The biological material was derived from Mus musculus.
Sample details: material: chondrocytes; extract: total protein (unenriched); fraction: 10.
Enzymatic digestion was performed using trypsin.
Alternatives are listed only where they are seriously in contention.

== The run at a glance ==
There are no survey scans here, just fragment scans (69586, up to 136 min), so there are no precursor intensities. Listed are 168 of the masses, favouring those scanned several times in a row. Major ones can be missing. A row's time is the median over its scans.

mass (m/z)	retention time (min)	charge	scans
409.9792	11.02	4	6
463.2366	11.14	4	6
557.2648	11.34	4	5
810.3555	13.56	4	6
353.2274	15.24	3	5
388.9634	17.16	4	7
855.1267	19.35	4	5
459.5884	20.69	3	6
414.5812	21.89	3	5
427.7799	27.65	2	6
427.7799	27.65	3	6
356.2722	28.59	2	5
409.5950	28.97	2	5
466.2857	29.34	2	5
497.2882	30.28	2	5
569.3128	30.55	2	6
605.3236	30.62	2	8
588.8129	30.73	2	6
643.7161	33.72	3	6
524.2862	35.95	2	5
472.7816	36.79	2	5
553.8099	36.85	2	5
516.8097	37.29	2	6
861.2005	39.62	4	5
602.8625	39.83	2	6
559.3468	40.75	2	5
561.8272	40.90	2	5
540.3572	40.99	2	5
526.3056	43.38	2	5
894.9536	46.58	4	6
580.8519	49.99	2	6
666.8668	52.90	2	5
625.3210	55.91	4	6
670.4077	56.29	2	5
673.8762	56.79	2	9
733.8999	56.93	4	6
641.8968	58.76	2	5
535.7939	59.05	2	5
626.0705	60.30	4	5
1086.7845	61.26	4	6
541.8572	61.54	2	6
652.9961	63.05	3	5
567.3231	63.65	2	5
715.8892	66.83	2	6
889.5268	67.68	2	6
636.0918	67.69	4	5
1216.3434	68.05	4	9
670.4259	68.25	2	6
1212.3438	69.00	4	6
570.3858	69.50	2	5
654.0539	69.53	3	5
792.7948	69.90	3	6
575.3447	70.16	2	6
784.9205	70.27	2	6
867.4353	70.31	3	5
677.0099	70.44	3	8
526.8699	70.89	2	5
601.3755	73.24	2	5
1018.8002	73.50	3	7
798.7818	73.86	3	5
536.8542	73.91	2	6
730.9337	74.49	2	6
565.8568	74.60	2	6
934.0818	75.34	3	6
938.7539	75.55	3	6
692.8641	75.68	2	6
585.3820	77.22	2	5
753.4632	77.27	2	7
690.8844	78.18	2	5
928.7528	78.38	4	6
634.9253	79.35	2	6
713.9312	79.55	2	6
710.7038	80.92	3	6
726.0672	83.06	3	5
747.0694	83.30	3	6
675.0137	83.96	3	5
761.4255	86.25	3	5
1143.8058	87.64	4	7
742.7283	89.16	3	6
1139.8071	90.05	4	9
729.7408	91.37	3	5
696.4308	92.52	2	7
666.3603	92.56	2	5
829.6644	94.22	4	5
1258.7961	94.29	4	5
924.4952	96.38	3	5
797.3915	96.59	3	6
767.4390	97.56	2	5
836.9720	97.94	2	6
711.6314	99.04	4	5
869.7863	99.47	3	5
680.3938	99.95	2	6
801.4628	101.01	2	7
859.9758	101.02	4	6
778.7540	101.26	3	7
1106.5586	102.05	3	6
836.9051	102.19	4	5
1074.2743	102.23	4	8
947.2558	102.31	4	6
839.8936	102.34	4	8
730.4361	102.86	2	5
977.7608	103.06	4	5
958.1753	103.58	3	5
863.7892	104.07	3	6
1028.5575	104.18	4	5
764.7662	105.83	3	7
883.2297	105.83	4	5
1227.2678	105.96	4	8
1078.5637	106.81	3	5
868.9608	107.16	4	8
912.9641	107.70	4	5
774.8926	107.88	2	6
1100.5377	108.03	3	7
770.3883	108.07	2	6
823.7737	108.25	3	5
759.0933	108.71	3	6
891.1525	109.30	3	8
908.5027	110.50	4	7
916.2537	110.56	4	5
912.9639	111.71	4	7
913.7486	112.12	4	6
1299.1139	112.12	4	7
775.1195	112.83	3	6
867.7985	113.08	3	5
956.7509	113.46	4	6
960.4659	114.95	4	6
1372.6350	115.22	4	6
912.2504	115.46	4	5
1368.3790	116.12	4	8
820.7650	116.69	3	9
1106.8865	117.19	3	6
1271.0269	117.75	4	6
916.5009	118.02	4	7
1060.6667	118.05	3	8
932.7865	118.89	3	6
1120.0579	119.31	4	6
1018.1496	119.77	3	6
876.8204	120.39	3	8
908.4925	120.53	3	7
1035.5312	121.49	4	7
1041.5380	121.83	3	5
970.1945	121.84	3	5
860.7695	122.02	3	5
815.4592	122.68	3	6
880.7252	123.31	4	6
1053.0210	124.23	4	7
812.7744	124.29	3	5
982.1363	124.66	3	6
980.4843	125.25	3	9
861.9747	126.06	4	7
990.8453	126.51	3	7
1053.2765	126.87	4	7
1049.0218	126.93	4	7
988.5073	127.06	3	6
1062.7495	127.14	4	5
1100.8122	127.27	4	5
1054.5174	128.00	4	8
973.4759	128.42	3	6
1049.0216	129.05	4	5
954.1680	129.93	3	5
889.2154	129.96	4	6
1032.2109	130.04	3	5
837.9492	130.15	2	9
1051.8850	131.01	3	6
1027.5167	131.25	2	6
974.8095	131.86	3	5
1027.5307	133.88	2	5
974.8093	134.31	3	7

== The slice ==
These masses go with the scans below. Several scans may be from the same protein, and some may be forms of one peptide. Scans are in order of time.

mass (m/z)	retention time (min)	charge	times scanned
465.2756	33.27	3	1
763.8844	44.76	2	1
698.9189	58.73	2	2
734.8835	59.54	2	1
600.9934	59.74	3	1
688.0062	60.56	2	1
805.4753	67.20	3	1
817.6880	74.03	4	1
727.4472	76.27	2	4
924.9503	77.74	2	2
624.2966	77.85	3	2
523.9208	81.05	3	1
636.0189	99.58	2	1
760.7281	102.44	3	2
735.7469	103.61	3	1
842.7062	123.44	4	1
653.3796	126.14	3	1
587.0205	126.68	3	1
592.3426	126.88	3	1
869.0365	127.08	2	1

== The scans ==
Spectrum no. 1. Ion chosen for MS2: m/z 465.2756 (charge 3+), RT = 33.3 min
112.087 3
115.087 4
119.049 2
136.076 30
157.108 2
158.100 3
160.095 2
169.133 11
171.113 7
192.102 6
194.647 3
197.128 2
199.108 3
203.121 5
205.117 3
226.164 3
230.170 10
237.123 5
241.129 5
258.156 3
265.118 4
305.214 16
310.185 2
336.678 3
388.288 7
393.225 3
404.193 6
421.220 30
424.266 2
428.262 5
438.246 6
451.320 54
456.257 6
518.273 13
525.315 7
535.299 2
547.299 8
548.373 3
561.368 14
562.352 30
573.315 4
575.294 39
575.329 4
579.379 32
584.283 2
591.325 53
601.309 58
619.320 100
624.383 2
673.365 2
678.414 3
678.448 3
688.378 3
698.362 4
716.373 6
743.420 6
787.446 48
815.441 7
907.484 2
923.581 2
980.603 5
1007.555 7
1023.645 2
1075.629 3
Proposed peptide: YTRPTPVQK(tmtpro)
Reliability: high, 99%
Source protein: ATP-dependent RNA helicase DDX3X (Ddx3x, Q62167) (or a close relative)
Ions assigned:
112.087 3 immonium R-17
115.087 4 unknown
119.049 2 unknown
136.076 30 immonium Y
157.108 2 unknown
158.100 3 unknown
160.095 2 unknown
169.133 11 internal-PV-28
171.113 7 internal-PT-28
192.102 6 unknown
194.647 3 unknown
197.128 2 internal-PV
199.108 3 internal-PT
203.121 5 unknown
205.117 3 unknown
226.164 3 y1(2+)
230.170 10 unknown
237.123 5 a2
241.129 5 unknown
258.156 3 internal-TR
265.118 4 b2
305.214 16 tag ion
310.185 2 unknown
336.678 3 unknown
388.288 7 unknown
393.225 3 a3
404.193 6 b3-17
421.220 30 b3
424.266 2 unknown
428.262 5 unknown
438.246 6 unknown
451.320 54 y1
456.257 6 internal-TRPT
518.273 13 b4
525.315 7 unknown
535.299 2 unknown
547.299 8 unknown
548.373 3 unknown
561.368 14 y2-18
562.352 30 y2-17
573.315 4 unknown
575.294 39 unknown
575.329 4 unknown
579.379 32 y2
584.283 2 unknown
591.325 53 a5
601.309 58 b5-18
619.320 100 b5
624.383 2 unknown
673.365 2 unknown
678.414 3 unknown
678.448 3 y3
688.378 3 a6
698.362 4 b6-18
716.373 6 b6
743.420 6 unknown
787.446 48 a7
815.441 7 b7
907.484 2 unknown
923.581 2 unknown
980.603 5 unknown
1007.555 7 unknown
1023.645 2 unknown
1075.629 3 unknown

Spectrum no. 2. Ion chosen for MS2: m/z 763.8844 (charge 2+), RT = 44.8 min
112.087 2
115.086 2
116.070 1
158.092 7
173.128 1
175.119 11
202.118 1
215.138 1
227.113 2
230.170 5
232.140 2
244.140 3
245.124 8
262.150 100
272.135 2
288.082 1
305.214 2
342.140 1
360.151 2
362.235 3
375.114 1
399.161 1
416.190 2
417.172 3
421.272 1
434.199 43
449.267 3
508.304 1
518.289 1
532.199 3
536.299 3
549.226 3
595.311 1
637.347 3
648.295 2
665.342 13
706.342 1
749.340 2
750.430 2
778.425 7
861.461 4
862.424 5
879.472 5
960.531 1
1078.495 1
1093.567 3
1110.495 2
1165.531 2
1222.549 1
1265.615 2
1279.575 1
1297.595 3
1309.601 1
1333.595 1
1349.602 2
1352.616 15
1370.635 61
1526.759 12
Proposed peptide: (tmtpro)-GSSELTVDGDSR
Reliability: high, 99%
Source protein: Transcriptional repressor p66 alpha (Gatad2a, Q8CHY6)
Ions assigned:
112.087 2 immonium R-17
115.086 2 unknown
116.070 1 unknown
158.092 7 y1-17
173.128 1 unknown
175.119 11 y1
202.118 1 unknown
215.138 1 internal-LT
227.113 2 unknown
230.170 5 unknown
232.140 2 unknown
244.140 3 y2-18
245.124 8 y2-17
262.150 100 y2
272.135 2 unknown
288.082 1 internal-DGD
305.214 2 tag ion
342.140 1 unknown
360.151 2 y3-17
362.235 3 b1
375.114 1 internal-DGDS
399.161 1 unknown
416.190 2 y4-18
417.172 3 y4-17
421.272 1 a2
434.199 43 y4
449.267 3 b2
508.304 1 a3
518.289 1 b3-18
532.199 3 y5-17
536.299 3 b3
549.226 3 y5
595.311 1 unknown
637.347 3 a4
648.295 2 y6
665.342 13 b4
706.342 1 unknown
749.340 2 y7
750.430 2 a5
778.425 7 b5
861.461 4 b6-18
862.424 5 y8
879.472 5 b6
960.531 1 b7-18
1078.495 1 y10
1093.567 3 b8
1110.495 2 unknown
1165.531 2 y11
1222.549 1 unknown
1265.615 2 b10
1279.575 1 unknown
1297.595 3 unknown
1309.601 1 unknown
1333.595 1 unknown
1349.602 2 unknown
1352.616 15 unknown
1370.635 61 unknown
1526.759 12 parent

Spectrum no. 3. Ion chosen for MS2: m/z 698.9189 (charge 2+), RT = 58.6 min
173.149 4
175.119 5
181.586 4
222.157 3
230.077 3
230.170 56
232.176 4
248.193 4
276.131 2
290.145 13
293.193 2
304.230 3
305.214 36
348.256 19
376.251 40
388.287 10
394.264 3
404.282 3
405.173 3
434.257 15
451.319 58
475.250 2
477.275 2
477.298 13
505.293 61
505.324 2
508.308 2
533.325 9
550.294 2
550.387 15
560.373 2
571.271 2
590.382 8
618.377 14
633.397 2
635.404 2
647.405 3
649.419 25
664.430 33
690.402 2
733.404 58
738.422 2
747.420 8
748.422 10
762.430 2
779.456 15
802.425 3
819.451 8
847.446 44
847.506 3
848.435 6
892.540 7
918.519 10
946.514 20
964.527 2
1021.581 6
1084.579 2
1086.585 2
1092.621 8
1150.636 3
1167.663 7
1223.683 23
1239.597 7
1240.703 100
Proposed peptide: (tmtpro)-AEIDNVK(tmtpro)
Reliability: high, 99%
Source protein: Keratin, type II cytoskeletal 5 (KRT5, P13647, Homo sapiens) (or a close relative), a common contaminant
Ions assigned:
173.149 4 unknown
175.119 5 unknown
181.586 4 unknown
222.157 3 unknown
230.077 3 internal-DN
230.170 56 unknown
232.176 4 unknown
248.193 4 unknown
276.131 2 unknown
290.145 13 unknown
293.193 2 unknown
304.230 3 unknown
305.214 36 tag ion
348.256 19 a1
376.251 40 b1
388.287 10 unknown
394.264 3 unknown
404.282 3 unknown
405.173 3 unknown
434.257 15 unknown
451.319 58 y1
475.250 2 unknown
477.275 2 unknown
477.298 13 a2
505.293 61 b2
505.324 2 unknown
508.308 2 unknown
533.325 9 unknown
550.294 2 unknown
550.387 15 y2
560.373 2 unknown
571.271 2 unknown
590.382 8 a3
618.377 14 b3
633.397 2 unknown
635.404 2 unknown
647.405 3 y3-17
649.419 25 unknown
664.430 33 y3
690.402 2 parent-17(2+)
733.404 58 b4
738.422 2 unknown
747.420 8 unknown
748.422 10 unknown
762.430 2 y4-17
779.456 15 y4
802.425 3 unknown
819.451 8 a5
847.446 44 b5
847.506 3 unknown
848.435 6 unknown
892.540 7 y5
918.519 10 a6
946.514 20 b6
964.527 2 unknown
1021.581 6 y6
1084.579 2 unknown
1086.585 2 unknown
1092.621 8 unknown
1150.636 3 unknown
1167.663 7 unknown
1223.683 23 unknown
1239.597 7 unknown
1240.703 100 unknown

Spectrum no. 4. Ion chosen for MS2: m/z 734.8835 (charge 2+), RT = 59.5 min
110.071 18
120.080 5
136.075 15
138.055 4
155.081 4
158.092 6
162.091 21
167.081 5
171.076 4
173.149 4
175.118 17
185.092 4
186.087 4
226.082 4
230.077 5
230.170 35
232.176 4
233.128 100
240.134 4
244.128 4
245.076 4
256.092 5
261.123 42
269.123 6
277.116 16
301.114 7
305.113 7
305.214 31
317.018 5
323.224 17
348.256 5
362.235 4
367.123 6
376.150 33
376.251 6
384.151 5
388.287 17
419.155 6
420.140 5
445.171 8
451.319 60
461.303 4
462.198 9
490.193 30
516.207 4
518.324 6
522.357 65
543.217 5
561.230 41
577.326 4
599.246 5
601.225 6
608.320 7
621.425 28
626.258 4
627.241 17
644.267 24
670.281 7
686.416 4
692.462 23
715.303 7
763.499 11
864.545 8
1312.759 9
Proposed peptide: unidentified

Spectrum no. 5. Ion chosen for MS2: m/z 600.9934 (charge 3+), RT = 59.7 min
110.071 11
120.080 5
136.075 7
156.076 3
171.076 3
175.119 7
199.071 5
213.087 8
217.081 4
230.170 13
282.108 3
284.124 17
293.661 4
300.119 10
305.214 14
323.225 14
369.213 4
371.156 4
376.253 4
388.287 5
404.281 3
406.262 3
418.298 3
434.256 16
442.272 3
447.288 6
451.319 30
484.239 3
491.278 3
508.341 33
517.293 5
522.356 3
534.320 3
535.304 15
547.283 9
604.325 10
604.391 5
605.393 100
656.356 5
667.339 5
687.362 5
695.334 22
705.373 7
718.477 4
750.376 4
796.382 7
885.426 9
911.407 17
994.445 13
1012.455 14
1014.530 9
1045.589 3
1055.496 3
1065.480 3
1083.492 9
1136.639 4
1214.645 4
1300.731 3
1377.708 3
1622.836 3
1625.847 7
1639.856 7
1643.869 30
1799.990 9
Proposed peptide: (tmtpro)-ETC(cam)TDTALPGK(tmtpro)
Reliability: high, 99%
Source protein: Lamina-associated polypeptide 2, isoforms alpha/zeta (Tmpo, Q61033)
Ions assigned:
110.071 11 unknown
120.080 5 unknown
136.075 7 unknown
156.076 3 unknown
171.076 3 unknown
175.119 7 unknown
199.071 5 internal-TD-18
213.087 8 unknown
217.081 4 internal-TD
230.170 13 unknown
282.108 3 unknown
284.124 17 unknown
293.661 4 unknown
300.119 10 unknown
305.214 14 tag ion
323.225 14 unknown
369.213 4 unknown
371.156 4 unknown
376.253 4 unknown
388.287 5 unknown
404.281 3 unknown
406.262 3 a1
418.298 3 unknown
434.256 16 b1
442.272 3 unknown
447.288 6 unknown
451.319 30 y1
484.239 3 unknown
491.278 3 unknown
508.341 33 y2
517.293 5 b2-18
522.356 3 unknown
534.320 3 unknown
535.304 15 b2
547.283 9 unknown
604.325 10 unknown
604.391 5 unknown
605.393 100 y3
656.356 5 unknown
667.339 5 a3
687.362 5 unknown
695.334 22 b3
705.373 7 unknown
718.477 4 y4
750.376 4 unknown
796.382 7 b4
885.426 9 unknown
911.407 17 b5
994.445 13 b6-18
1012.455 14 b6
1014.530 9 unknown
1045.589 3 unknown
1055.496 3 a7
1065.480 3 b7-18
1083.492 9 b7
1136.639 4 unknown
1214.645 4 unknown
1300.731 3 unknown
1377.708 3 unknown
1622.836 3 unknown
1625.847 7 unknown
1639.856 7 unknown
1643.869 30 unknown
1799.990 9 unknown

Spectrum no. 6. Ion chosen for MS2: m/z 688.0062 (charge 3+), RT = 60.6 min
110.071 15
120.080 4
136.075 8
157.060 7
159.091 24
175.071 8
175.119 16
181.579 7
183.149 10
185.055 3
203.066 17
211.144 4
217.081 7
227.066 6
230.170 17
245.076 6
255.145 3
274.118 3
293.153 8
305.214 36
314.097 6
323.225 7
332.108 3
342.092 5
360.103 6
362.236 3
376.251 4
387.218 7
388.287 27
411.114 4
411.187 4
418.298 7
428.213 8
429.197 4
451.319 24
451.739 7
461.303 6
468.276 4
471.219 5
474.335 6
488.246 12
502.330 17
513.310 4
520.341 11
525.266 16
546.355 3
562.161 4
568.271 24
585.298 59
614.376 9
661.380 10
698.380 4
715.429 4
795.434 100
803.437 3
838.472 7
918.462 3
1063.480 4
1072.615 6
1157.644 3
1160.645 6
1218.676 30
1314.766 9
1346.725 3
Proposed peptide: SDEDDWSK(tmtpro)PLPPSER
Reliability: high, 99%
Source protein: ATP-dependent RNA helicase DDX3X (Ddx3x, Q62167) (or a close relative)
Ions assigned:
110.071 15 unknown
120.080 4 unknown
136.075 8 unknown
157.060 7 unknown
159.091 24 immonium W
175.071 8 a2
175.119 16 y1
181.579 7 unknown
183.149 10 internal-PL-28
185.055 3 b2-18
203.066 17 b2
211.144 4 internal-PL
217.081 7 internal-SE
227.066 6 internal-DE-18
230.170 17 unknown
245.076 6 internal-DE
255.145 3 unknown
274.118 3 internal-WS
293.153 8 y5(2+)
305.214 36 tag ion
314.097 6 b3-18
323.225 7 unknown
332.108 3 b3
342.092 5 internal-DED-18
360.103 6 internal-DED
362.236 3 unknown
376.251 4 unknown
387.218 7 unknown
388.287 27 unknown
411.114 4 unknown
411.187 4 internal-PPSE
418.298 7 unknown
428.213 8 unknown
429.197 4 unknown
451.319 24 unknown
451.739 7 unknown
461.303 6 unknown
468.276 4 unknown
471.219 5 y4-17
474.335 6 unknown
488.246 12 y4
502.330 17 internal-SK(tmtpro)-18
513.310 4 unknown
520.341 11 internal-SK(tmtpro)
525.266 16 unknown
546.355 3 unknown
562.161 4 b5
568.271 24 y5-17
585.298 59 y5
614.376 9 y8(2+)
661.380 10 unknown
698.380 4 y6
715.429 4 unknown
795.434 100 y7
803.437 3 unknown
838.472 7 unknown
918.462 3 unknown
1063.480 4 unknown
1072.615 6 unknown
1157.644 3 unknown
1160.645 6 unknown
1218.676 30 unknown
1314.766 9 y9
1346.725 3 unknown

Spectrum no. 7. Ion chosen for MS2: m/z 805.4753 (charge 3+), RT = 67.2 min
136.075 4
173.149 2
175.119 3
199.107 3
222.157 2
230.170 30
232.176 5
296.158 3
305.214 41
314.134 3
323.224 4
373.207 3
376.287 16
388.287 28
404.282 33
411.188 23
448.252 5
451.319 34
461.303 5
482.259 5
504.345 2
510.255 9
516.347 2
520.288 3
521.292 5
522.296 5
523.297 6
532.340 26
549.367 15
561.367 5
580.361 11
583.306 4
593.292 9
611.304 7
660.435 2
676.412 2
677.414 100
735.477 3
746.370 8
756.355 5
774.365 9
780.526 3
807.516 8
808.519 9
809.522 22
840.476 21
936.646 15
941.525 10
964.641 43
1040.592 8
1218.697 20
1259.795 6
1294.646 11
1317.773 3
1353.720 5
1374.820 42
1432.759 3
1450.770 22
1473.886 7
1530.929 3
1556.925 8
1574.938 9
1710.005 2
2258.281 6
Proposed peptide: (tmtpro)-VQK(tmtpro)PPTDVTYPEK(tmtpro)
Reliability: high, 99%
Source protein: NADH dehydrogenase (Ubiquinone) flavoprotein 3 (Ndufv3, Q91WP8)
Ions assigned:
136.075 4 immonium Y
173.149 2 unknown
175.119 3 unknown
199.107 3 internal-PT
222.157 2 unknown
230.170 30 unknown
232.176 5 unknown
296.158 3 internal-PPT
305.214 41 tag ion
314.134 3 internal-PTD
323.224 4 unknown
373.207 3 unknown
376.287 16 a1
388.287 28 unknown
404.282 33 b1
411.188 23 internal-PPTD
448.252 5 unknown
451.319 34 y1
461.303 5 unknown
482.259 5 unknown
504.345 2 a2
510.255 9 internal-PPTDV
516.347 2 unknown
520.288 3 unknown
521.292 5 unknown
522.296 5 unknown
523.297 6 unknown
532.340 26 b2
549.367 15 unknown
561.367 5 internal-QK(tmtpro)
580.361 11 y2
583.306 4 unknown
593.292 9 unknown
611.304 7 internal-PPTDVT
660.435 2 unknown
676.412 2 unknown
677.414 100 y3
735.477 3 unknown
746.370 8 unknown
756.355 5 unknown
774.365 9 unknown
780.526 3 unknown
807.516 8 unknown
808.519 9 unknown
809.522 22 unknown
840.476 21 y4
936.646 15 a3
941.525 10 y5
964.641 43 b3
1040.592 8 y6
1218.697 20 unknown
1259.795 6 b6
1294.646 11 unknown
1317.773 3 unknown
1353.720 5 y9
1374.820 42 b7
1432.759 3 y10-18
1450.770 22 y10
1473.886 7 b8
1530.929 3 unknown
1556.925 8 b9-18
1574.938 9 b9
1710.005 2 unknown
2258.281 6 unknown

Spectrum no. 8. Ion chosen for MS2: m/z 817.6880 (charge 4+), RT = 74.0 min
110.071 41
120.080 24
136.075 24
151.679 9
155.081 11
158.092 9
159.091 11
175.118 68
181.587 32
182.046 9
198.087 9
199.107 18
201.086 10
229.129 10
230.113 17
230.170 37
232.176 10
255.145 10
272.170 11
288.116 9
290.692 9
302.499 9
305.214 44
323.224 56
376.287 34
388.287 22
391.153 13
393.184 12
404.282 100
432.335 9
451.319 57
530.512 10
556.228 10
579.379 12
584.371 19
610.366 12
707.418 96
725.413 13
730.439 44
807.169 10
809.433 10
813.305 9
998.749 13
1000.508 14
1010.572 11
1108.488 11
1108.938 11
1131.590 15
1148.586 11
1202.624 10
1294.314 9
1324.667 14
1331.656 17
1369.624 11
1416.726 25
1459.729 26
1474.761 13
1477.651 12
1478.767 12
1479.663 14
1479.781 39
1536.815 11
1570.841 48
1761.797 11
Proposed peptide: (tmtpro)-VPTQPTSGPVPTTQIQEASAEHPPAVAPR
Reliability: fairly high, 90%
Source protein: NADH dehydrogenase (Ubiquinone) flavoprotein 3 (Ndufv3, Q91WP8)
Ions assigned:
110.071 41 immonium H
120.080 24 unknown
136.075 24 unknown
151.679 9 unknown
155.081 11 internal-GP
158.092 9 y1-17
159.091 11 unknown
175.118 68 y1
181.587 32 unknown
182.046 9 unknown
198.087 9 unknown
199.107 18 internal-PT
201.086 10 internal-EA
229.129 10 unknown
230.113 17 internal-TQ
230.170 37 unknown
232.176 10 unknown
255.145 10 y2-17
272.170 11 y2
288.116 9 internal-EAS
290.692 9 unknown
302.499 9 unknown
305.214 44 tag ion
323.224 56 unknown
376.287 34 a1
388.287 22 unknown
391.153 13 unknown
393.184 12 unknown
404.282 100 b1
432.335 9 unknown
451.319 57 unknown
530.512 10 unknown
556.228 10 unknown
579.379 12 unknown
584.371 19 b3-18
610.366 12 y6
707.418 96 y7
725.413 13 unknown
730.439 44 b4
807.169 10 unknown
809.433 10 unknown
813.305 9 unknown
998.749 13 unknown
1000.508 14 y19(2+)
1010.572 11 unknown
1108.488 11 unknown
1108.938 11 unknown
1131.590 15 y11
1148.586 11 unknown
1202.624 10 y12
1294.314 9 unknown
1324.667 14 y26-18(2+)
1331.656 17 y13
1369.624 11 unknown
1416.726 25 unknown
1459.729 26 y14
1474.761 13 unknown
1477.651 12 unknown
1478.767 12 unknown
1479.663 14 unknown
1479.781 39 unknown
1536.815 11 unknown
1570.841 48 unknown
1761.797 11 unknown

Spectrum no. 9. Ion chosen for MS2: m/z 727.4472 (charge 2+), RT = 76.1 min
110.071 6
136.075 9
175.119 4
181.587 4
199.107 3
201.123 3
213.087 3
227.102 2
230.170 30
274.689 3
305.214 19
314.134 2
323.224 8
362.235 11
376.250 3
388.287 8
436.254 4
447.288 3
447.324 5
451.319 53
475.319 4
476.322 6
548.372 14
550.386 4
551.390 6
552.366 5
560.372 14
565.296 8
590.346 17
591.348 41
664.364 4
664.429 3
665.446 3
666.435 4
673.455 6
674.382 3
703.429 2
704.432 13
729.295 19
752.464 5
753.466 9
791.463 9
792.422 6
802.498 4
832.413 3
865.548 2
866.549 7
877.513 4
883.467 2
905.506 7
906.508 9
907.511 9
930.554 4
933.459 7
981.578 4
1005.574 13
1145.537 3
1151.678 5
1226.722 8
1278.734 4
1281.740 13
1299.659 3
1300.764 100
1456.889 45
Proposed peptide: (tmtpro)-GLDISNVK(tmtpro)
Reliability: high, 99%
Source protein: ATP-dependent RNA helicase DDX3X (Ddx3x, Q62167) (or a close relative)
Ions assigned:
110.071 6 unknown
136.075 9 unknown
175.119 4 unknown
181.587 4 unknown
199.107 3 unknown
201.123 3 unknown
213.087 3 unknown
227.102 2 unknown
230.170 30 unknown
274.689 3 unknown
305.214 19 tag ion
314.134 2 unknown
323.224 8 unknown
362.235 11 b1
376.250 3 unknown
388.287 8 unknown
436.254 4 unknown
447.288 3 unknown
447.324 5 a2
451.319 53 y1
475.319 4 b2
476.322 6 unknown
548.372 14 unknown
550.386 4 y2
551.390 6 unknown
552.366 5 unknown
560.372 14 unknown
565.296 8 unknown
590.346 17 b3
591.348 41 unknown
664.364 4 unknown
664.429 3 y3
665.446 3 unknown
666.435 4 unknown
673.455 6 unknown
674.382 3 unknown
703.429 2 b4
704.432 13 unknown
729.295 19 unknown
752.464 5 unknown
753.466 9 unknown
791.463 9 unknown
792.422 6 unknown
802.498 4 unknown
832.413 3 unknown
865.548 2 unknown
866.549 7 unknown
877.513 4 unknown
883.467 2 unknown
905.506 7 unknown
906.508 9 unknown
907.511 9 unknown
930.554 4 unknown
933.459 7 unknown
981.578 4 unknown
1005.574 13 unknown
1145.537 3 unknown
1151.678 5 unknown
1226.722 8 unknown
1278.734 4 unknown
1281.740 13 unknown
1299.659 3 unknown
1300.764 100 unknown
1456.889 45 unknown

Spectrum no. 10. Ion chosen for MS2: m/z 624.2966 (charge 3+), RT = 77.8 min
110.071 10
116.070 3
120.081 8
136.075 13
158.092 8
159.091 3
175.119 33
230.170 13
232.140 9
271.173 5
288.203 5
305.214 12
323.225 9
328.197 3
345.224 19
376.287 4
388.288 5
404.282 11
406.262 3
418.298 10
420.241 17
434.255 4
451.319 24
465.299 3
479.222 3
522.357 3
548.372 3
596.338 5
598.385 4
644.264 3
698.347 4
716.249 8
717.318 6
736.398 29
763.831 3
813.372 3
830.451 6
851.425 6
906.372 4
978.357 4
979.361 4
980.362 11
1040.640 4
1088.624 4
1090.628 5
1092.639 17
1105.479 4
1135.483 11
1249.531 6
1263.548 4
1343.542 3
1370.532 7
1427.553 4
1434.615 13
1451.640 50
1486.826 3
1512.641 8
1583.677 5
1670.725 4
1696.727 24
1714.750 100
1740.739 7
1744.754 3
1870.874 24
Proposed peptide: (tmtpro)-DQGTYEDYVEGLR plus a sodium ion in place of a proton (+21.982 Da), site not determined
Reliability: fairly high, 90%
Source protein: Myosin light polypeptide 6 (Myl6, Q60605)
Ions assigned:
110.071 10 unknown
116.070 3 unknown
120.081 8 unknown
136.075 13 immonium Y
158.092 8 y1-17
159.091 3 unknown
175.119 33 y1
230.170 13 unknown
232.140 9 unknown
271.173 5 y2-17
288.203 5 y2
305.214 12 tag ion
323.225 9 unknown
328.197 3 y3-17
345.224 19 y3
376.287 4 unknown
388.288 5 unknown
404.282 11 unknown
406.262 3 unknown
418.298 10 unknown
420.241 17 b1
434.255 4 unknown
451.319 24 unknown
465.299 3 unknown
479.222 3 unknown
522.357 3 unknown
548.372 3 unknown
596.338 5 unknown
598.385 4 unknown
644.264 3 unknown
698.347 4 unknown
716.249 8 unknown
717.318 6 y12-18(2+)
736.398 29 y6
763.831 3 unknown
813.372 3 unknown
830.451 6 unknown
851.425 6 y7
906.372 4 unknown
978.357 4 unknown
979.361 4 unknown
980.362 11 unknown
1040.640 4 unknown
1088.624 4 unknown
1090.628 5 unknown
1092.639 17 unknown
1105.479 4 unknown
1135.483 11 b7
1249.531 6 y10-17
1263.548 4 unknown
1343.542 3 unknown
1370.532 7 unknown
1427.553 4 unknown
1434.615 13 y12-17
1451.640 50 y12
1486.826 3 unknown
1512.641 8 unknown
1583.677 5 b11
1670.725 4 unknown
1696.727 24 unknown
1714.750 100 unknown
1740.739 7 unknown
1744.754 3 unknown
1870.874 24 parent

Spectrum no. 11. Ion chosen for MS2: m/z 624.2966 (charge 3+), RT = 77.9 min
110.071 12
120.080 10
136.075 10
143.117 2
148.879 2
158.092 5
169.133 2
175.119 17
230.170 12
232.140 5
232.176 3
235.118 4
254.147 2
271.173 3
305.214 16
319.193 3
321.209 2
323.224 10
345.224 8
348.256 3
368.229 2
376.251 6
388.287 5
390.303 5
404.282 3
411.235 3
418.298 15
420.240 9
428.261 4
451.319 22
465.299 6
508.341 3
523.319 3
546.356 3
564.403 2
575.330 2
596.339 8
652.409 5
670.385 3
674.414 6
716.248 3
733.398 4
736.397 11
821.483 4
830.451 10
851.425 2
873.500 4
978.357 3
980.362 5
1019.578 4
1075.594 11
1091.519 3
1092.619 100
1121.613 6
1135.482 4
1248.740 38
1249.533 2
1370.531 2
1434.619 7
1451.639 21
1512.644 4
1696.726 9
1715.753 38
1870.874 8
Proposed peptide: (tmtpro)-DQGTYEDYVEGLR and a sodium ion in place of a proton (+21.982 Da), position not fixed by the fragments
Reliability: low, 40%
Source protein: Myosin light polypeptide 6 (Myl6, Q60605), if the peptide is right
Ions assigned:
110.071 12 unknown
120.080 10 unknown
136.075 10 immonium Y
143.117 2 unknown
148.879 2 unknown
158.092 5 y1-17
169.133 2 unknown
175.119 17 y1
230.170 12 unknown
232.140 5 unknown
232.176 3 unknown
235.118 4 unknown
254.147 2 unknown
271.173 3 y2-17
305.214 16 tag ion
319.193 3 unknown
321.209 2 unknown
323.224 10 unknown
345.224 8 y3
348.256 3 unknown
368.229 2 unknown
376.251 6 unknown
388.287 5 unknown
390.303 5 unknown
404.282 3 unknown
411.235 3 unknown
418.298 15 unknown
420.240 9 b1
428.261 4 unknown
451.319 22 unknown
465.299 6 unknown
508.341 3 unknown
523.319 3 unknown
546.356 3 unknown
564.403 2 unknown
575.330 2 unknown
596.339 8 unknown
652.409 5 unknown
670.385 3 unknown
674.414 6 unknown
716.248 3 unknown
733.398 4 unknown
736.397 11 y6
821.483 4 unknown
830.451 10 unknown
851.425 2 y7
873.500 4 unknown
978.357 3 unknown
980.362 5 unknown
1019.578 4 unknown
1075.594 11 unknown
1091.519 3 unknown
1092.619 100 unknown
1121.613 6 unknown
1135.482 4 b7
1248.740 38 unknown
1249.533 2 y10-17
1370.531 2 unknown
1434.619 7 y12-17
1451.639 21 y12
1512.644 4 unknown
1696.726 9 unknown
1715.753 38 unknown
1870.874 8 parent

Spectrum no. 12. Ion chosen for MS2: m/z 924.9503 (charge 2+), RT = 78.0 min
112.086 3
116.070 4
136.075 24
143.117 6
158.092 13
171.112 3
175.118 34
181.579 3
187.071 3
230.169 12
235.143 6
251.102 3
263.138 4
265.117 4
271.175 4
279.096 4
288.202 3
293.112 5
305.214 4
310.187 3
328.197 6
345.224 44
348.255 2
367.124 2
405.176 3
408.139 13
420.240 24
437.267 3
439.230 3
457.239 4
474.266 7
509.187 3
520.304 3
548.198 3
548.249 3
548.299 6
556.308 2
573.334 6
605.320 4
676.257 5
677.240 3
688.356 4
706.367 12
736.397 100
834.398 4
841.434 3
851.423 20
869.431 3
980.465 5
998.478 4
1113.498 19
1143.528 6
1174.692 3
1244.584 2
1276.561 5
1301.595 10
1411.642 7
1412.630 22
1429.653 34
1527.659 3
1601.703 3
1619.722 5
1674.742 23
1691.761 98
Against scan 10, the neutral mass is about 21.98 Da lighter. Shared peaks include that scan's b1, y1, y2, y3, y6 and y7. Shifted by that mass: scan 10's b7 to 1113.498, y12 to 1429.653.
Proposed peptide: (tmtpro)-DQGTYEDYVEGLR
Reliability: high, 99%
Source protein: Myosin light polypeptide 6 (Myl6, Q60605)
Ions assigned:
112.086 3 immonium R-17
116.070 4 unknown
136.075 24 immonium Y
143.117 6 internal-GL-28
158.092 13 y1-17
171.112 3 internal-GL
175.118 34 y1
181.579 3 unknown
187.071 3 internal-EG
230.169 12 unknown
235.143 6 internal-YV-28
251.102 3 internal-DY-28
263.138 4 internal-YV
265.117 4 internal-TY
271.175 4 y2-17
279.096 4 internal-DY
288.202 3 y2
293.112 5 internal-YE
305.214 4 tag ion
310.187 3 unknown
328.197 6 y3-17
345.224 44 y3
348.255 2 unknown
367.124 2 unknown
405.176 3 unknown
408.139 13 internal-YED
420.240 24 b1
437.267 3 unknown
439.230 3 unknown
457.239 4 y4-17
474.266 7 y4
509.187 3 internal-TYED
520.304 3 a2
548.198 3 unknown
548.249 3 unknown
548.299 6 b2
556.308 2 y5-17
573.334 6 y5
605.320 4 b3
676.257 5 unknown
677.240 3 unknown
688.356 4 b4-18
706.367 12 b4
736.397 100 y6
834.398 4 y7-17
841.434 3 a5
851.423 20 y7
869.431 3 b5
980.465 5 y8
998.478 4 b6
1113.498 19 b7
1143.528 6 y9
1174.692 3 unknown
1244.584 2 y10
1276.561 5 b8
1301.595 10 y11
1411.642 7 y12-18
1412.630 22 y12-17
1429.653 34 y12
1527.659 3 unknown
1601.703 3 unknown
1619.722 5 unknown
1674.742 23 unknown
1691.761 98 unknown

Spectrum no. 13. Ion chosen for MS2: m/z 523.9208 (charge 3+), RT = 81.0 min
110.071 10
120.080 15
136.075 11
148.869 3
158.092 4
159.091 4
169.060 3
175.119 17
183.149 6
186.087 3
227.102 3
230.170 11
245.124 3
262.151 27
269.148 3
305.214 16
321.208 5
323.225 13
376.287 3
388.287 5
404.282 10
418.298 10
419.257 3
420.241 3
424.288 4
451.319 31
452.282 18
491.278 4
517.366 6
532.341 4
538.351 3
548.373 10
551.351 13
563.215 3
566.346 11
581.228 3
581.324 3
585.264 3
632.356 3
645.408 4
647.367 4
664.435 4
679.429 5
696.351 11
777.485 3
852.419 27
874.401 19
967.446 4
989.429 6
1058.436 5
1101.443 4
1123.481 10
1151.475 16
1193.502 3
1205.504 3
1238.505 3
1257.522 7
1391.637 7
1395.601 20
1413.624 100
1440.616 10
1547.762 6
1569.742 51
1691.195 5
Proposed peptide: (tmtpro)-FEDYLNAESR + a sodium ion in place of a proton (+21.982 Da) (site open)
Reliability: fairly high, 90%
Source protein: Septin-7 (Septin7, O55131)
Ions assigned:
110.071 10 unknown
120.080 15 immonium F
136.075 11 immonium Y
148.869 3 unknown
158.092 4 y1-17
159.091 4 unknown
169.060 3 unknown
175.119 17 y1
183.149 6 unknown
186.087 3 unknown
227.102 3 unknown
230.170 11 unknown
245.124 3 y2-17
262.151 27 y2
269.148 3 unknown
305.214 16 tag ion
321.208 5 unknown
323.225 13 unknown
376.287 3 unknown
388.287 5 unknown
404.282 10 unknown
418.298 10 unknown
419.257 3 unknown
420.241 3 unknown
424.288 4 a1
451.319 31 unknown
452.282 18 b1
491.278 4 unknown
517.366 6 unknown
532.341 4 unknown
538.351 3 unknown
548.373 10 unknown
551.351 13 unknown
563.215 3 unknown
566.346 11 unknown
581.228 3 y5-17
581.324 3 b2
585.264 3 unknown
632.356 3 unknown
645.408 4 unknown
647.367 4 unknown
664.435 4 unknown
679.429 5 unknown
696.351 11 b3
777.485 3 unknown
852.419 27 unknown
874.401 19 y7
967.446 4 unknown
989.429 6 y8
1058.436 5 unknown
1101.443 4 y9-17
1123.481 10 unknown
1151.475 16 unknown
1193.502 3 unknown
1205.504 3 unknown
1238.505 3 unknown
1257.522 7 unknown
1391.637 7 unknown
1395.601 20 unknown
1413.624 100 unknown
1440.616 10 unknown
1547.762 6 unknown
1569.742 51 parent
1691.195 5 unknown

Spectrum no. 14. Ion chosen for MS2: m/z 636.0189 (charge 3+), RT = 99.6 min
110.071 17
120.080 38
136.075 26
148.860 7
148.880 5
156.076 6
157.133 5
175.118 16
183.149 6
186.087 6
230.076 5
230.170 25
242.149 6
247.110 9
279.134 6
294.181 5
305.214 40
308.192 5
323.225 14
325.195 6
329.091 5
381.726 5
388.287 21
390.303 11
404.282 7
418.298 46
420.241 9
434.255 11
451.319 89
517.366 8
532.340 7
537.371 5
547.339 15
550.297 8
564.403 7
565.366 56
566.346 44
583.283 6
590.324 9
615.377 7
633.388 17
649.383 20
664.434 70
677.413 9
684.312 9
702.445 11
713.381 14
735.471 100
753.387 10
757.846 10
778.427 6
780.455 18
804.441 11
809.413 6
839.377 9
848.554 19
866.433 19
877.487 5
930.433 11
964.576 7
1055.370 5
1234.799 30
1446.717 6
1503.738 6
Proposed peptide: (tmtpro)-LFVALQGC(cam)M(ox)DK(tmtpro)
Reliability: high, 99%
Source protein: Very long-chain specific acyl-CoA dehydrogenase, mitochondrial (Acadvl, P50544)
Ions assigned:
110.071 17 unknown
120.080 38 immonium F
136.075 26 unknown
148.860 7 unknown
148.880 5 unknown
156.076 6 unknown
157.133 5 unknown
175.118 16 unknown
183.149 6 unknown
186.087 6 internal-QG
230.076 5 unknown
230.170 25 unknown
242.149 6 internal-LQ
247.110 9 unknown
279.134 6 unknown
294.181 5 unknown
305.214 40 tag ion
308.192 5 unknown
323.225 14 unknown
325.195 6 unknown
329.091 5 unknown
381.726 5 unknown
388.287 21 unknown
390.303 11 a1
404.282 7 unknown
418.298 46 b1
420.241 9 unknown
434.255 11 unknown
451.319 89 y1
517.366 8 unknown
532.340 7 unknown
537.371 5 a2
547.339 15 unknown
550.297 8 unknown
564.403 7 unknown
565.366 56 b2
566.346 44 y2
583.283 6 unknown
590.324 9 unknown
615.377 7 unknown
633.388 17 unknown
649.383 20 y3-64
664.434 70 b3
677.413 9 unknown
684.312 9 unknown
702.445 11 unknown
713.381 14 y3
735.471 100 b4
753.387 10 unknown
757.846 10 unknown
778.427 6 unknown
780.455 18 unknown
804.441 11 unknown
809.413 6 y4-64
839.377 9 unknown
848.554 19 b5
866.433 19 y5-64
877.487 5 unknown
930.433 11 y5
964.576 7 unknown
1055.370 5 unknown
1234.799 30 unknown
1446.717 6 unknown
1503.738 6 unknown

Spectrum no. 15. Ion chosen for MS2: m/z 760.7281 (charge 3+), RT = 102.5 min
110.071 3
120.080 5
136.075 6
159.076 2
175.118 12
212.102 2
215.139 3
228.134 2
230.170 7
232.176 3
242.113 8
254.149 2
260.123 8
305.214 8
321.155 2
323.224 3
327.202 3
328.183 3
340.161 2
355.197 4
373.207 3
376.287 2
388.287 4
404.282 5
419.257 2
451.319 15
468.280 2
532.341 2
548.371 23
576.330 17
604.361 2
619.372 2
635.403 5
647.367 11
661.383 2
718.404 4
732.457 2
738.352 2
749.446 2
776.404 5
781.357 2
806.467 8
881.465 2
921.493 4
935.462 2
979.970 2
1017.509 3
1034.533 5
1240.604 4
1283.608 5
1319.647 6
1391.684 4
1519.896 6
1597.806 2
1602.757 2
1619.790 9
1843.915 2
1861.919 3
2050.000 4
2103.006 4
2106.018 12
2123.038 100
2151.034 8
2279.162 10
Proposed peptide: no peptide assigned

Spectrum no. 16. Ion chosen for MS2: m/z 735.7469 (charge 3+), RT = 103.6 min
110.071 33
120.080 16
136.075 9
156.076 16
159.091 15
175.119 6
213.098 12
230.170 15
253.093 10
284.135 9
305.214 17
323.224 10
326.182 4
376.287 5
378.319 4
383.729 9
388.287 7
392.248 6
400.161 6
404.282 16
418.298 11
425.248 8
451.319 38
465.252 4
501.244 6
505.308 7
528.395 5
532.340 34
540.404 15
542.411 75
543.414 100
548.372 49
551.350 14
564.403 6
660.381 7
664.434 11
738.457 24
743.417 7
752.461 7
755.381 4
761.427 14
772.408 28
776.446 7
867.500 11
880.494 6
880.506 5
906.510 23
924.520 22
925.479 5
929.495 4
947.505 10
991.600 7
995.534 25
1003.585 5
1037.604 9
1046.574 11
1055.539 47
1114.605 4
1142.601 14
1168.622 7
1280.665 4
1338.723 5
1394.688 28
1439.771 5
Proposed peptide: (tmtpro)-LNPHTGLLPWPAGFQPR
Reliability: high, 99%
Source protein: Lethal(2) giant larvae protein homolog 1 (Llgl1, Q80Y17)
Ions assigned:
110.071 33 immonium H
120.080 16 immonium F
136.075 9 unknown
156.076 16 unknown
159.091 15 immonium W
175.119 6 y1
213.098 12 unknown
230.170 15 unknown
253.093 10 unknown
284.135 9 unknown
305.214 17 tag ion
323.224 10 unknown
326.182 4 unknown
376.287 5 unknown
378.319 4 unknown
383.729 9 b4(2+)
388.287 7 unknown
392.248 6 unknown
400.161 6 unknown
404.282 16 unknown
418.298 11 b1
425.248 8 b5-18(2+)
451.319 38 unknown
465.252 4 unknown
501.244 6 internal-PAGFQ
505.308 7 unknown
528.395 5 unknown
532.340 34 b2
540.404 15 unknown
542.411 75 unknown
543.414 100 unknown
548.372 49 unknown
551.350 14 unknown
564.403 6 unknown
660.381 7 unknown
664.434 11 unknown
738.457 24 unknown
743.417 7 unknown
752.461 7 unknown
755.381 4 y7-17
761.427 14 unknown
772.408 28 y7
776.446 7 unknown
867.500 11 b5
880.494 6 unknown
880.506 5 unknown
906.510 23 b6-18
924.520 22 b6
925.479 5 unknown
929.495 4 unknown
947.505 10 unknown
991.600 7 unknown
995.534 25 unknown
1003.585 5 unknown
1037.604 9 b7
1046.574 11 unknown
1055.539 47 y9
1114.605 4 unknown
1142.601 14 unknown
1168.622 7 y10
1280.665 4 unknown
1338.723 5 y12
1394.688 28 unknown
1439.771 5 y13
Apparently also in the isolation window: (tmtpro)-VFITDDFHDMMPK(tmtpro)/3 at m/z 735.38, with y1 451.319, y2 548.372, b2 551.350, b3 664.434, b5 880.506, y5 925.479, b6 995.534, b7 1142.601, b9 1394.688

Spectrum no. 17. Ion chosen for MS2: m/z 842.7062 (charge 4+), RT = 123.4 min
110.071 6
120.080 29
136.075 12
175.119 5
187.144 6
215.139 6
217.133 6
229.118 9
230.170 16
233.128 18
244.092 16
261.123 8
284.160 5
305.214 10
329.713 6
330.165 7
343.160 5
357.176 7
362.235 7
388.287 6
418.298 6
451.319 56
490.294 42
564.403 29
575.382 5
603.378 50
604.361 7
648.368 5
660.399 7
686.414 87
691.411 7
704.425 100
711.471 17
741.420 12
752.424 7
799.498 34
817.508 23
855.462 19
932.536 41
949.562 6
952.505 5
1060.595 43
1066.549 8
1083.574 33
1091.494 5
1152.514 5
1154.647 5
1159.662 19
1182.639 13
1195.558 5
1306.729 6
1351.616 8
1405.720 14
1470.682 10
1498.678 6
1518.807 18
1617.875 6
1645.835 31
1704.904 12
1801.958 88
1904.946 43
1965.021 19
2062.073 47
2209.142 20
Proposed peptide: (tmtpro)-GQLTIDQVFPYPSVLSEEQAQFLK(tmtpro) plus a sodium ion in place of a proton (+21.982 Da), site not determined
Reliability: fairly high, 90%
Source protein: Very long-chain specific acyl-CoA dehydrogenase, mitochondrial (Acadvl, P50544)
Ions assigned:
110.071 6 unknown
120.080 29 immonium F
136.075 12 immonium Y
175.119 5 unknown
187.144 6 internal-LT-28
215.139 6 internal-LT
217.133 6 unknown
229.118 9 internal-ID
230.170 16 unknown
233.128 18 internal-PY-28
244.092 16 internal-DQ
261.123 8 internal-PY
284.160 5 internal-PSV
305.214 10 tag ion
329.713 6 unknown
330.165 7 internal-TID
343.160 5 internal-DQV
357.176 7 internal-IDQ
362.235 7 b1
388.287 6 unknown
418.298 6 unknown
451.319 56 y1
490.294 42 b2
564.403 29 y2
575.382 5 a3
603.378 50 b3
604.361 7 unknown
648.368 5 unknown
660.399 7 unknown
686.414 87 b4-18
691.411 7 unknown
704.425 100 b4
711.471 17 y3
741.420 12 unknown
752.424 7 unknown
799.498 34 b5-18
817.508 23 b5
855.462 19 unknown
932.536 41 b6
949.562 6 unknown
952.505 5 unknown
1060.595 43 b7
1066.549 8 unknown
1083.574 33 unknown
1091.494 5 unknown
1152.514 5 unknown
1154.647 5 unknown
1159.662 19 b8
1182.639 13 unknown
1195.558 5 unknown
1306.729 6 b9
1351.616 8 unknown
1405.720 14 y9
1470.682 10 unknown
1498.678 6 unknown
1518.807 18 y10
1617.875 6 y11
1645.835 31 unknown
1704.904 12 y12
1801.958 88 y13
1904.946 43 unknown
1965.021 19 y14
2062.073 47 y15
2209.142 20 y16

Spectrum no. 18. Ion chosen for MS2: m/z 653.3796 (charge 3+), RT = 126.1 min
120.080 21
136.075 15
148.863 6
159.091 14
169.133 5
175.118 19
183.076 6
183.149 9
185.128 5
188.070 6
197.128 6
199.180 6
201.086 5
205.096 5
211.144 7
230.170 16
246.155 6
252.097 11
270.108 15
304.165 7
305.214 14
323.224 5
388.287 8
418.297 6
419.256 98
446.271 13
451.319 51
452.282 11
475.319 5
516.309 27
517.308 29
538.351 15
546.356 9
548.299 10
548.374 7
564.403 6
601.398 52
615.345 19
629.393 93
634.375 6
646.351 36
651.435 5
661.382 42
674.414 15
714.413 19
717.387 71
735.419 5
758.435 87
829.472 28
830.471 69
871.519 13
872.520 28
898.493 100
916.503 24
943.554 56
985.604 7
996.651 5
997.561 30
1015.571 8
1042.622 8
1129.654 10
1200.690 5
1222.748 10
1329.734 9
Proposed peptide: (tmtpro)-NPIEASVLLAEASLAR
Reliability: high, 99%
Source protein: PAN2-PAN3 deadenylation complex catalytic subunit Pan2 (Pan2, Q8BGF7)
Ions assigned:
120.080 21 unknown
136.075 15 unknown
148.863 6 unknown
159.091 14 unknown
169.133 5 unknown
175.118 19 y1
183.076 6 internal-EA-18
183.149 9 internal-PI-28
185.128 5 internal-LA
188.070 6 unknown
197.128 6 unknown
199.180 6 unknown
201.086 5 internal-EA
205.096 5 unknown
211.144 7 internal-PI
230.170 16 unknown
246.155 6 y2
252.097 11 unknown
270.108 15 unknown
304.165 7 unknown
305.214 14 tag ion
323.224 5 unknown
388.287 8 unknown
418.297 6 unknown
419.256 98 b1
446.271 13 y4
451.319 51 unknown
452.282 11 unknown
475.319 5 unknown
516.309 27 b2
517.308 29 y5
538.351 15 unknown
546.356 9 unknown
548.299 10 unknown
548.374 7 unknown
564.403 6 unknown
601.398 52 a3
615.345 19 unknown
629.393 93 b3
634.375 6 unknown
646.351 36 y6
651.435 5 unknown
661.382 42 unknown
674.414 15 unknown
714.413 19 unknown
717.387 71 y7
735.419 5 unknown
758.435 87 b4
829.472 28 b5
830.471 69 y8
871.519 13 unknown
872.520 28 unknown
898.493 100 b6-18
916.503 24 b6
943.554 56 y9
985.604 7 unknown
996.651 5 unknown
997.561 30 b7-18
1015.571 8 b7
1042.622 8 y10
1129.654 10 y11
1200.690 5 y12
1222.748 10 unknown
1329.734 9 y13

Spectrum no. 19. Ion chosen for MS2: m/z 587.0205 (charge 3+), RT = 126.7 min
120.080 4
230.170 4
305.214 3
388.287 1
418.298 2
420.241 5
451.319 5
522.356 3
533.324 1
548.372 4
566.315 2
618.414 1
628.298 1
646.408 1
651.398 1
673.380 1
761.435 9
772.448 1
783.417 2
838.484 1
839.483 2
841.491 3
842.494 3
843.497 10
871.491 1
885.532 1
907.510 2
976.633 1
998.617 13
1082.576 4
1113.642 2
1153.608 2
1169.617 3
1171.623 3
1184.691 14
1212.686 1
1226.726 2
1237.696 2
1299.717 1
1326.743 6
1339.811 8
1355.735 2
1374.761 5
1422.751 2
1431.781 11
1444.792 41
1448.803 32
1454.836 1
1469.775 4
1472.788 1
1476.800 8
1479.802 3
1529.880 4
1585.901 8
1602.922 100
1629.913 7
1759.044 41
Proposed peptide: (tmtpro)-DLLDLLVEAK(tmtpro) and a sodium ion in place of a proton (+21.982 Da), position not fixed by the fragments
Reliability: low, 40%
Source protein: ATP-dependent RNA helicase DDX3X (Ddx3x, Q62167) (or a close relative), if the peptide is right
Ions assigned:
120.080 4 unknown
230.170 4 unknown
305.214 3 tag ion
388.287 1 unknown
418.298 2 unknown
420.241 5 b1
451.319 5 y1
522.356 3 y2
533.324 1 b2
548.372 4 unknown
566.315 2 unknown
618.414 1 a3
628.298 1 unknown
646.408 1 b3
651.398 1 unknown
673.380 1 y3
761.435 9 b4
772.448 1 y4
783.417 2 unknown
838.484 1 unknown
839.483 2 unknown
841.491 3 unknown
842.494 3 unknown
843.497 10 unknown
871.491 1 unknown
885.532 1 y5
907.510 2 unknown
976.633 1 unknown
998.617 13 y6
1082.576 4 unknown
1113.642 2 y7
1153.608 2 unknown
1169.617 3 unknown
1171.623 3 unknown
1184.691 14 unknown
1212.686 1 unknown
1226.726 2 y8
1237.696 2 b8
1299.717 1 unknown
1326.743 6 unknown
1339.811 8 y9
1355.735 2 unknown
1374.761 5 unknown
1422.751 2 unknown
1431.781 11 unknown
1444.792 41 unknown
1448.803 32 unknown
1454.836 1 unknown
1469.775 4 unknown
1472.788 1 unknown
1476.800 8 unknown
1479.802 3 unknown
1529.880 4 unknown
1585.901 8 unknown
1602.922 100 unknown
1629.913 7 unknown
1759.044 41 parent

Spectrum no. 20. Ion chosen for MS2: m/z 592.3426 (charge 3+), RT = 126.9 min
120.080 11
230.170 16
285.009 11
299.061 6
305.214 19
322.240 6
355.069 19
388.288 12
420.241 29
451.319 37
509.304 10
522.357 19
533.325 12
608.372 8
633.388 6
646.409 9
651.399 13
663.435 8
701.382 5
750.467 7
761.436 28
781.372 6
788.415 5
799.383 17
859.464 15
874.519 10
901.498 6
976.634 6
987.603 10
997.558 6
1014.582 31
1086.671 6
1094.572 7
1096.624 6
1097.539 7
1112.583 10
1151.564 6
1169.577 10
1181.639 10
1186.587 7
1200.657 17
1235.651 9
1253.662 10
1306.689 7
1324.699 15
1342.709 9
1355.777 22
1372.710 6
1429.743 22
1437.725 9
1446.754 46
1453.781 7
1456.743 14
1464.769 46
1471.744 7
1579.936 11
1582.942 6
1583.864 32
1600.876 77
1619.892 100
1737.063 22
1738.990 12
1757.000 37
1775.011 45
Proposed peptide: (tmtpro)-DLLDLLVEAK(tmtpro) plus a calcium ion in place of two protons (+37.947 Da), site not determined
Reliability: fairly high, 90%
Source protein: ATP-dependent RNA helicase DDX3X (Ddx3x, Q62167) (or a close relative)
Ions assigned:
120.080 11 unknown
230.170 16 unknown
285.009 11 unknown
299.061 6 unknown
305.214 19 tag ion
322.240 6 unknown
355.069 19 unknown
388.288 12 unknown
420.241 29 b1
451.319 37 y1
509.304 10 unknown
522.357 19 y2
533.325 12 b2
608.372 8 unknown
633.388 6 unknown
646.409 9 b3
651.399 13 unknown
663.435 8 unknown
701.382 5 unknown
750.467 7 unknown
761.436 28 b4
781.372 6 unknown
788.415 5 y4
799.383 17 unknown
859.464 15 unknown
874.519 10 b5
901.498 6 y5
976.634 6 unknown
987.603 10 b6
997.558 6 y6-17
1014.582 31 y6
1086.671 6 b7
1094.572 7 unknown
1096.624 6 unknown
1097.539 7 unknown
1112.583 10 y7-17
1151.564 6 unknown
1169.577 10 unknown
1181.639 10 unknown
1186.587 7 unknown
1200.657 17 unknown
1235.651 9 b8-18
1253.662 10 b8
1306.689 7 b9-18
1324.699 15 b9
1342.709 9 unknown
1355.777 22 y9
1372.710 6 unknown
1429.743 22 unknown
1437.725 9 unknown
1446.754 46 unknown
1453.781 7 unknown
1456.743 14 unknown
1464.769 46 unknown
1471.744 7 unknown
1579.936 11 unknown
1582.942 6 unknown
1583.864 32 unknown
1600.876 77 unknown
1619.892 100 unknown
1737.063 22 unknown
1738.990 12 unknown
1757.000 37 unknown
1775.011 45 parent

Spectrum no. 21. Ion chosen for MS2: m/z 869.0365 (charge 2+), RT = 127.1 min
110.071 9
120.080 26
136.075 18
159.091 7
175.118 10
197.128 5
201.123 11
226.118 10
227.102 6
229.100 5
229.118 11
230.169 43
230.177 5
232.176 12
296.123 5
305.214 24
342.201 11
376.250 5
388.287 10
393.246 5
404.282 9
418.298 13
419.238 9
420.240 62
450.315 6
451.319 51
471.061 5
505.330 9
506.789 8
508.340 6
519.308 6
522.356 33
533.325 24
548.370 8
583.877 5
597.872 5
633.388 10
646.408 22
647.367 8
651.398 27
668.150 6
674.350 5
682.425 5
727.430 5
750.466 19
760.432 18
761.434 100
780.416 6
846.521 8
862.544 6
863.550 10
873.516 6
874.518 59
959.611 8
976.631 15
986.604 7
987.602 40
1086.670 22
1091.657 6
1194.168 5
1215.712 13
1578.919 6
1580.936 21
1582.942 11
Relative to scan 20, the neutral mass is about 37.95 Da lighter. Shared peaks include that scan's b2, b3, b4, b5, b6, b7, y1 and y2. Moved by the same mass: that scan's b8 to 1215.712, y4 to 750.466, y5 to 863.550, y6 to 976.631.
Proposed peptide: (tmtpro)-DLLDLLVEAK(tmtpro)
Reliability: high, 99%
Source protein: ATP-dependent RNA helicase DDX3X (Ddx3x, Q62167) (or a close relative)
Ions assigned:
110.071 9 unknown
120.080 26 unknown
136.075 18 unknown
159.091 7 unknown
175.118 10 unknown
197.128 5 unknown
201.123 11 internal-LD-28
226.118 10 unknown
227.102 6 unknown
229.100 5 unknown
229.118 11 internal-LD
230.169 43 unknown
230.177 5 unknown
232.176 12 unknown
296.123 5 unknown
305.214 24 tag ion
342.201 11 internal-LLD
376.250 5 unknown
388.287 10 unknown
393.246 5 unknown
404.282 9 unknown
418.298 13 unknown
419.238 9 unknown
420.240 62 b1
450.315 6 unknown
451.319 51 y1
471.061 5 unknown
505.330 9 a2
506.789 8 unknown
508.340 6 unknown
519.308 6 unknown
522.356 33 y2
533.325 24 b2
548.370 8 unknown
583.877 5 unknown
597.872 5 unknown
633.388 10 y3-18
646.408 22 b3
647.367 8 unknown
651.398 27 y3
668.150 6 unknown
674.350 5 unknown
682.425 5 unknown
727.430 5 unknown
750.466 19 y4
760.432 18 unknown
761.434 100 b4
780.416 6 unknown
846.521 8 y5-17
862.544 6 unknown
863.550 10 y5
873.516 6 unknown
874.518 59 b5
959.611 8 y6-17
976.631 15 y6
986.604 7 unknown
987.602 40 b6
1086.670 22 b7
1091.657 6 y7
1194.168 5 unknown
1215.712 13 b8
1578.919 6 unknown
1580.936 21 unknown
1582.942 11 unknown

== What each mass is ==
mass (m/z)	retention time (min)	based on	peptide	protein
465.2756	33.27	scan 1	YTRPTPVQK(tmtpro)	Ddx3x (or a close relative)
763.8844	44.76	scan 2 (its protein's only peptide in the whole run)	(tmtpro)-GSSELTVDGDSR	Gatad2a (rests on one peptide)
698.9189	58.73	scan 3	(tmtpro)-AEIDNVK(tmtpro)	KRT5 of Homo sapiens (or a close relative), a contaminant
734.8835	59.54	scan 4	unlabelled	-
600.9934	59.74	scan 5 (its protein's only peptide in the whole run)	(tmtpro)-ETC(cam)TDTALPGK(tmtpro)	Tmpo (rests on one peptide)
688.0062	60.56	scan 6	SDEDDWSK(tmtpro)PLPPSER	Ddx3x (or a close relative)
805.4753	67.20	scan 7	(tmtpro)-VQK(tmtpro)PPTDVTYPEK(tmtpro)	Ndufv3
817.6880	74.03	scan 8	(tmtpro)-VPTQPTSGPVPTTQIQEASAEHPPAVAPR	Ndufv3
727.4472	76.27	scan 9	(tmtpro)-GLDISNVK(tmtpro)	Ddx3x (or a close relative)
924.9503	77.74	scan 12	(tmtpro)-DQGTYEDYVEGLR	Myl6
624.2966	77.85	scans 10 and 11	(tmtpro)-DQGTYEDYVEGLR, carrying a sodium ion in place of a proton (+21.982 Da) at an undetermined site	Myl6
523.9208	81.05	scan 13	(tmtpro)-FEDYLNAESR with a sodium ion in place of a proton (+21.982 Da) (unlocalised)	Septin7
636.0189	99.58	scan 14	(tmtpro)-LFVALQGC(cam)M(ox)DK(tmtpro)	Acadvl
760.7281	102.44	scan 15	unlabelled	-
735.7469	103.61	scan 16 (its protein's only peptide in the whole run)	(tmtpro)-LNPHTGLLPWPAGFQPR	Llgl1 (rests on one peptide)
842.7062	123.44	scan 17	(tmtpro)-GQLTIDQVFPYPSVLSEEQAQFLK(tmtpro), carrying a sodium ion in place of a proton (+21.982 Da) at an undetermined site	Acadvl
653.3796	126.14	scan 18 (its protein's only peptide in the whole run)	(tmtpro)-NPIEASVLLAEASLAR	Pan2 (rests on one peptide)
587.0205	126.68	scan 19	(tmtpro)-DLLDLLVEAK(tmtpro) with a sodium ion in place of a proton (+21.982 Da) (unlocalised) (only a guess)	Ddx3x (or a close relative), if the peptide is right
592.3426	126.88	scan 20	(tmtpro)-DLLDLLVEAK(tmtpro) plus a calcium ion in place of two protons (+37.947 Da), site not determined	Ddx3x (or a close relative)
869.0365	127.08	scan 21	(tmtpro)-DLLDLLVEAK(tmtpro)	Ddx3x (or a close relative)

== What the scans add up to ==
- Scans 1, 6, 9, 20 and 21: 4 peptides of ATP-dependent RNA helicase DDX3X (Ddx3x, Q62167). These scans cover residues 131-145, 200-208, 504-511 and 555-564 of its 662 residues. Each could also come from a close relative. Scan 19 may belong here too.
- Scans 7 and 8: 2 peptides of NADH dehydrogenase (Ubiquinone) flavoprotein 3 (Ndufv3, Q91WP8). These scans cover residues 213-225 and 298-326 of its 469 residues.
- Scans 14 and 17: 2 peptides of Very long-chain specific acyl-CoA dehydrogenase, mitochondrial (Acadvl, P50544). These scans cover residues 81-104 and 471-481 of its 656 residues.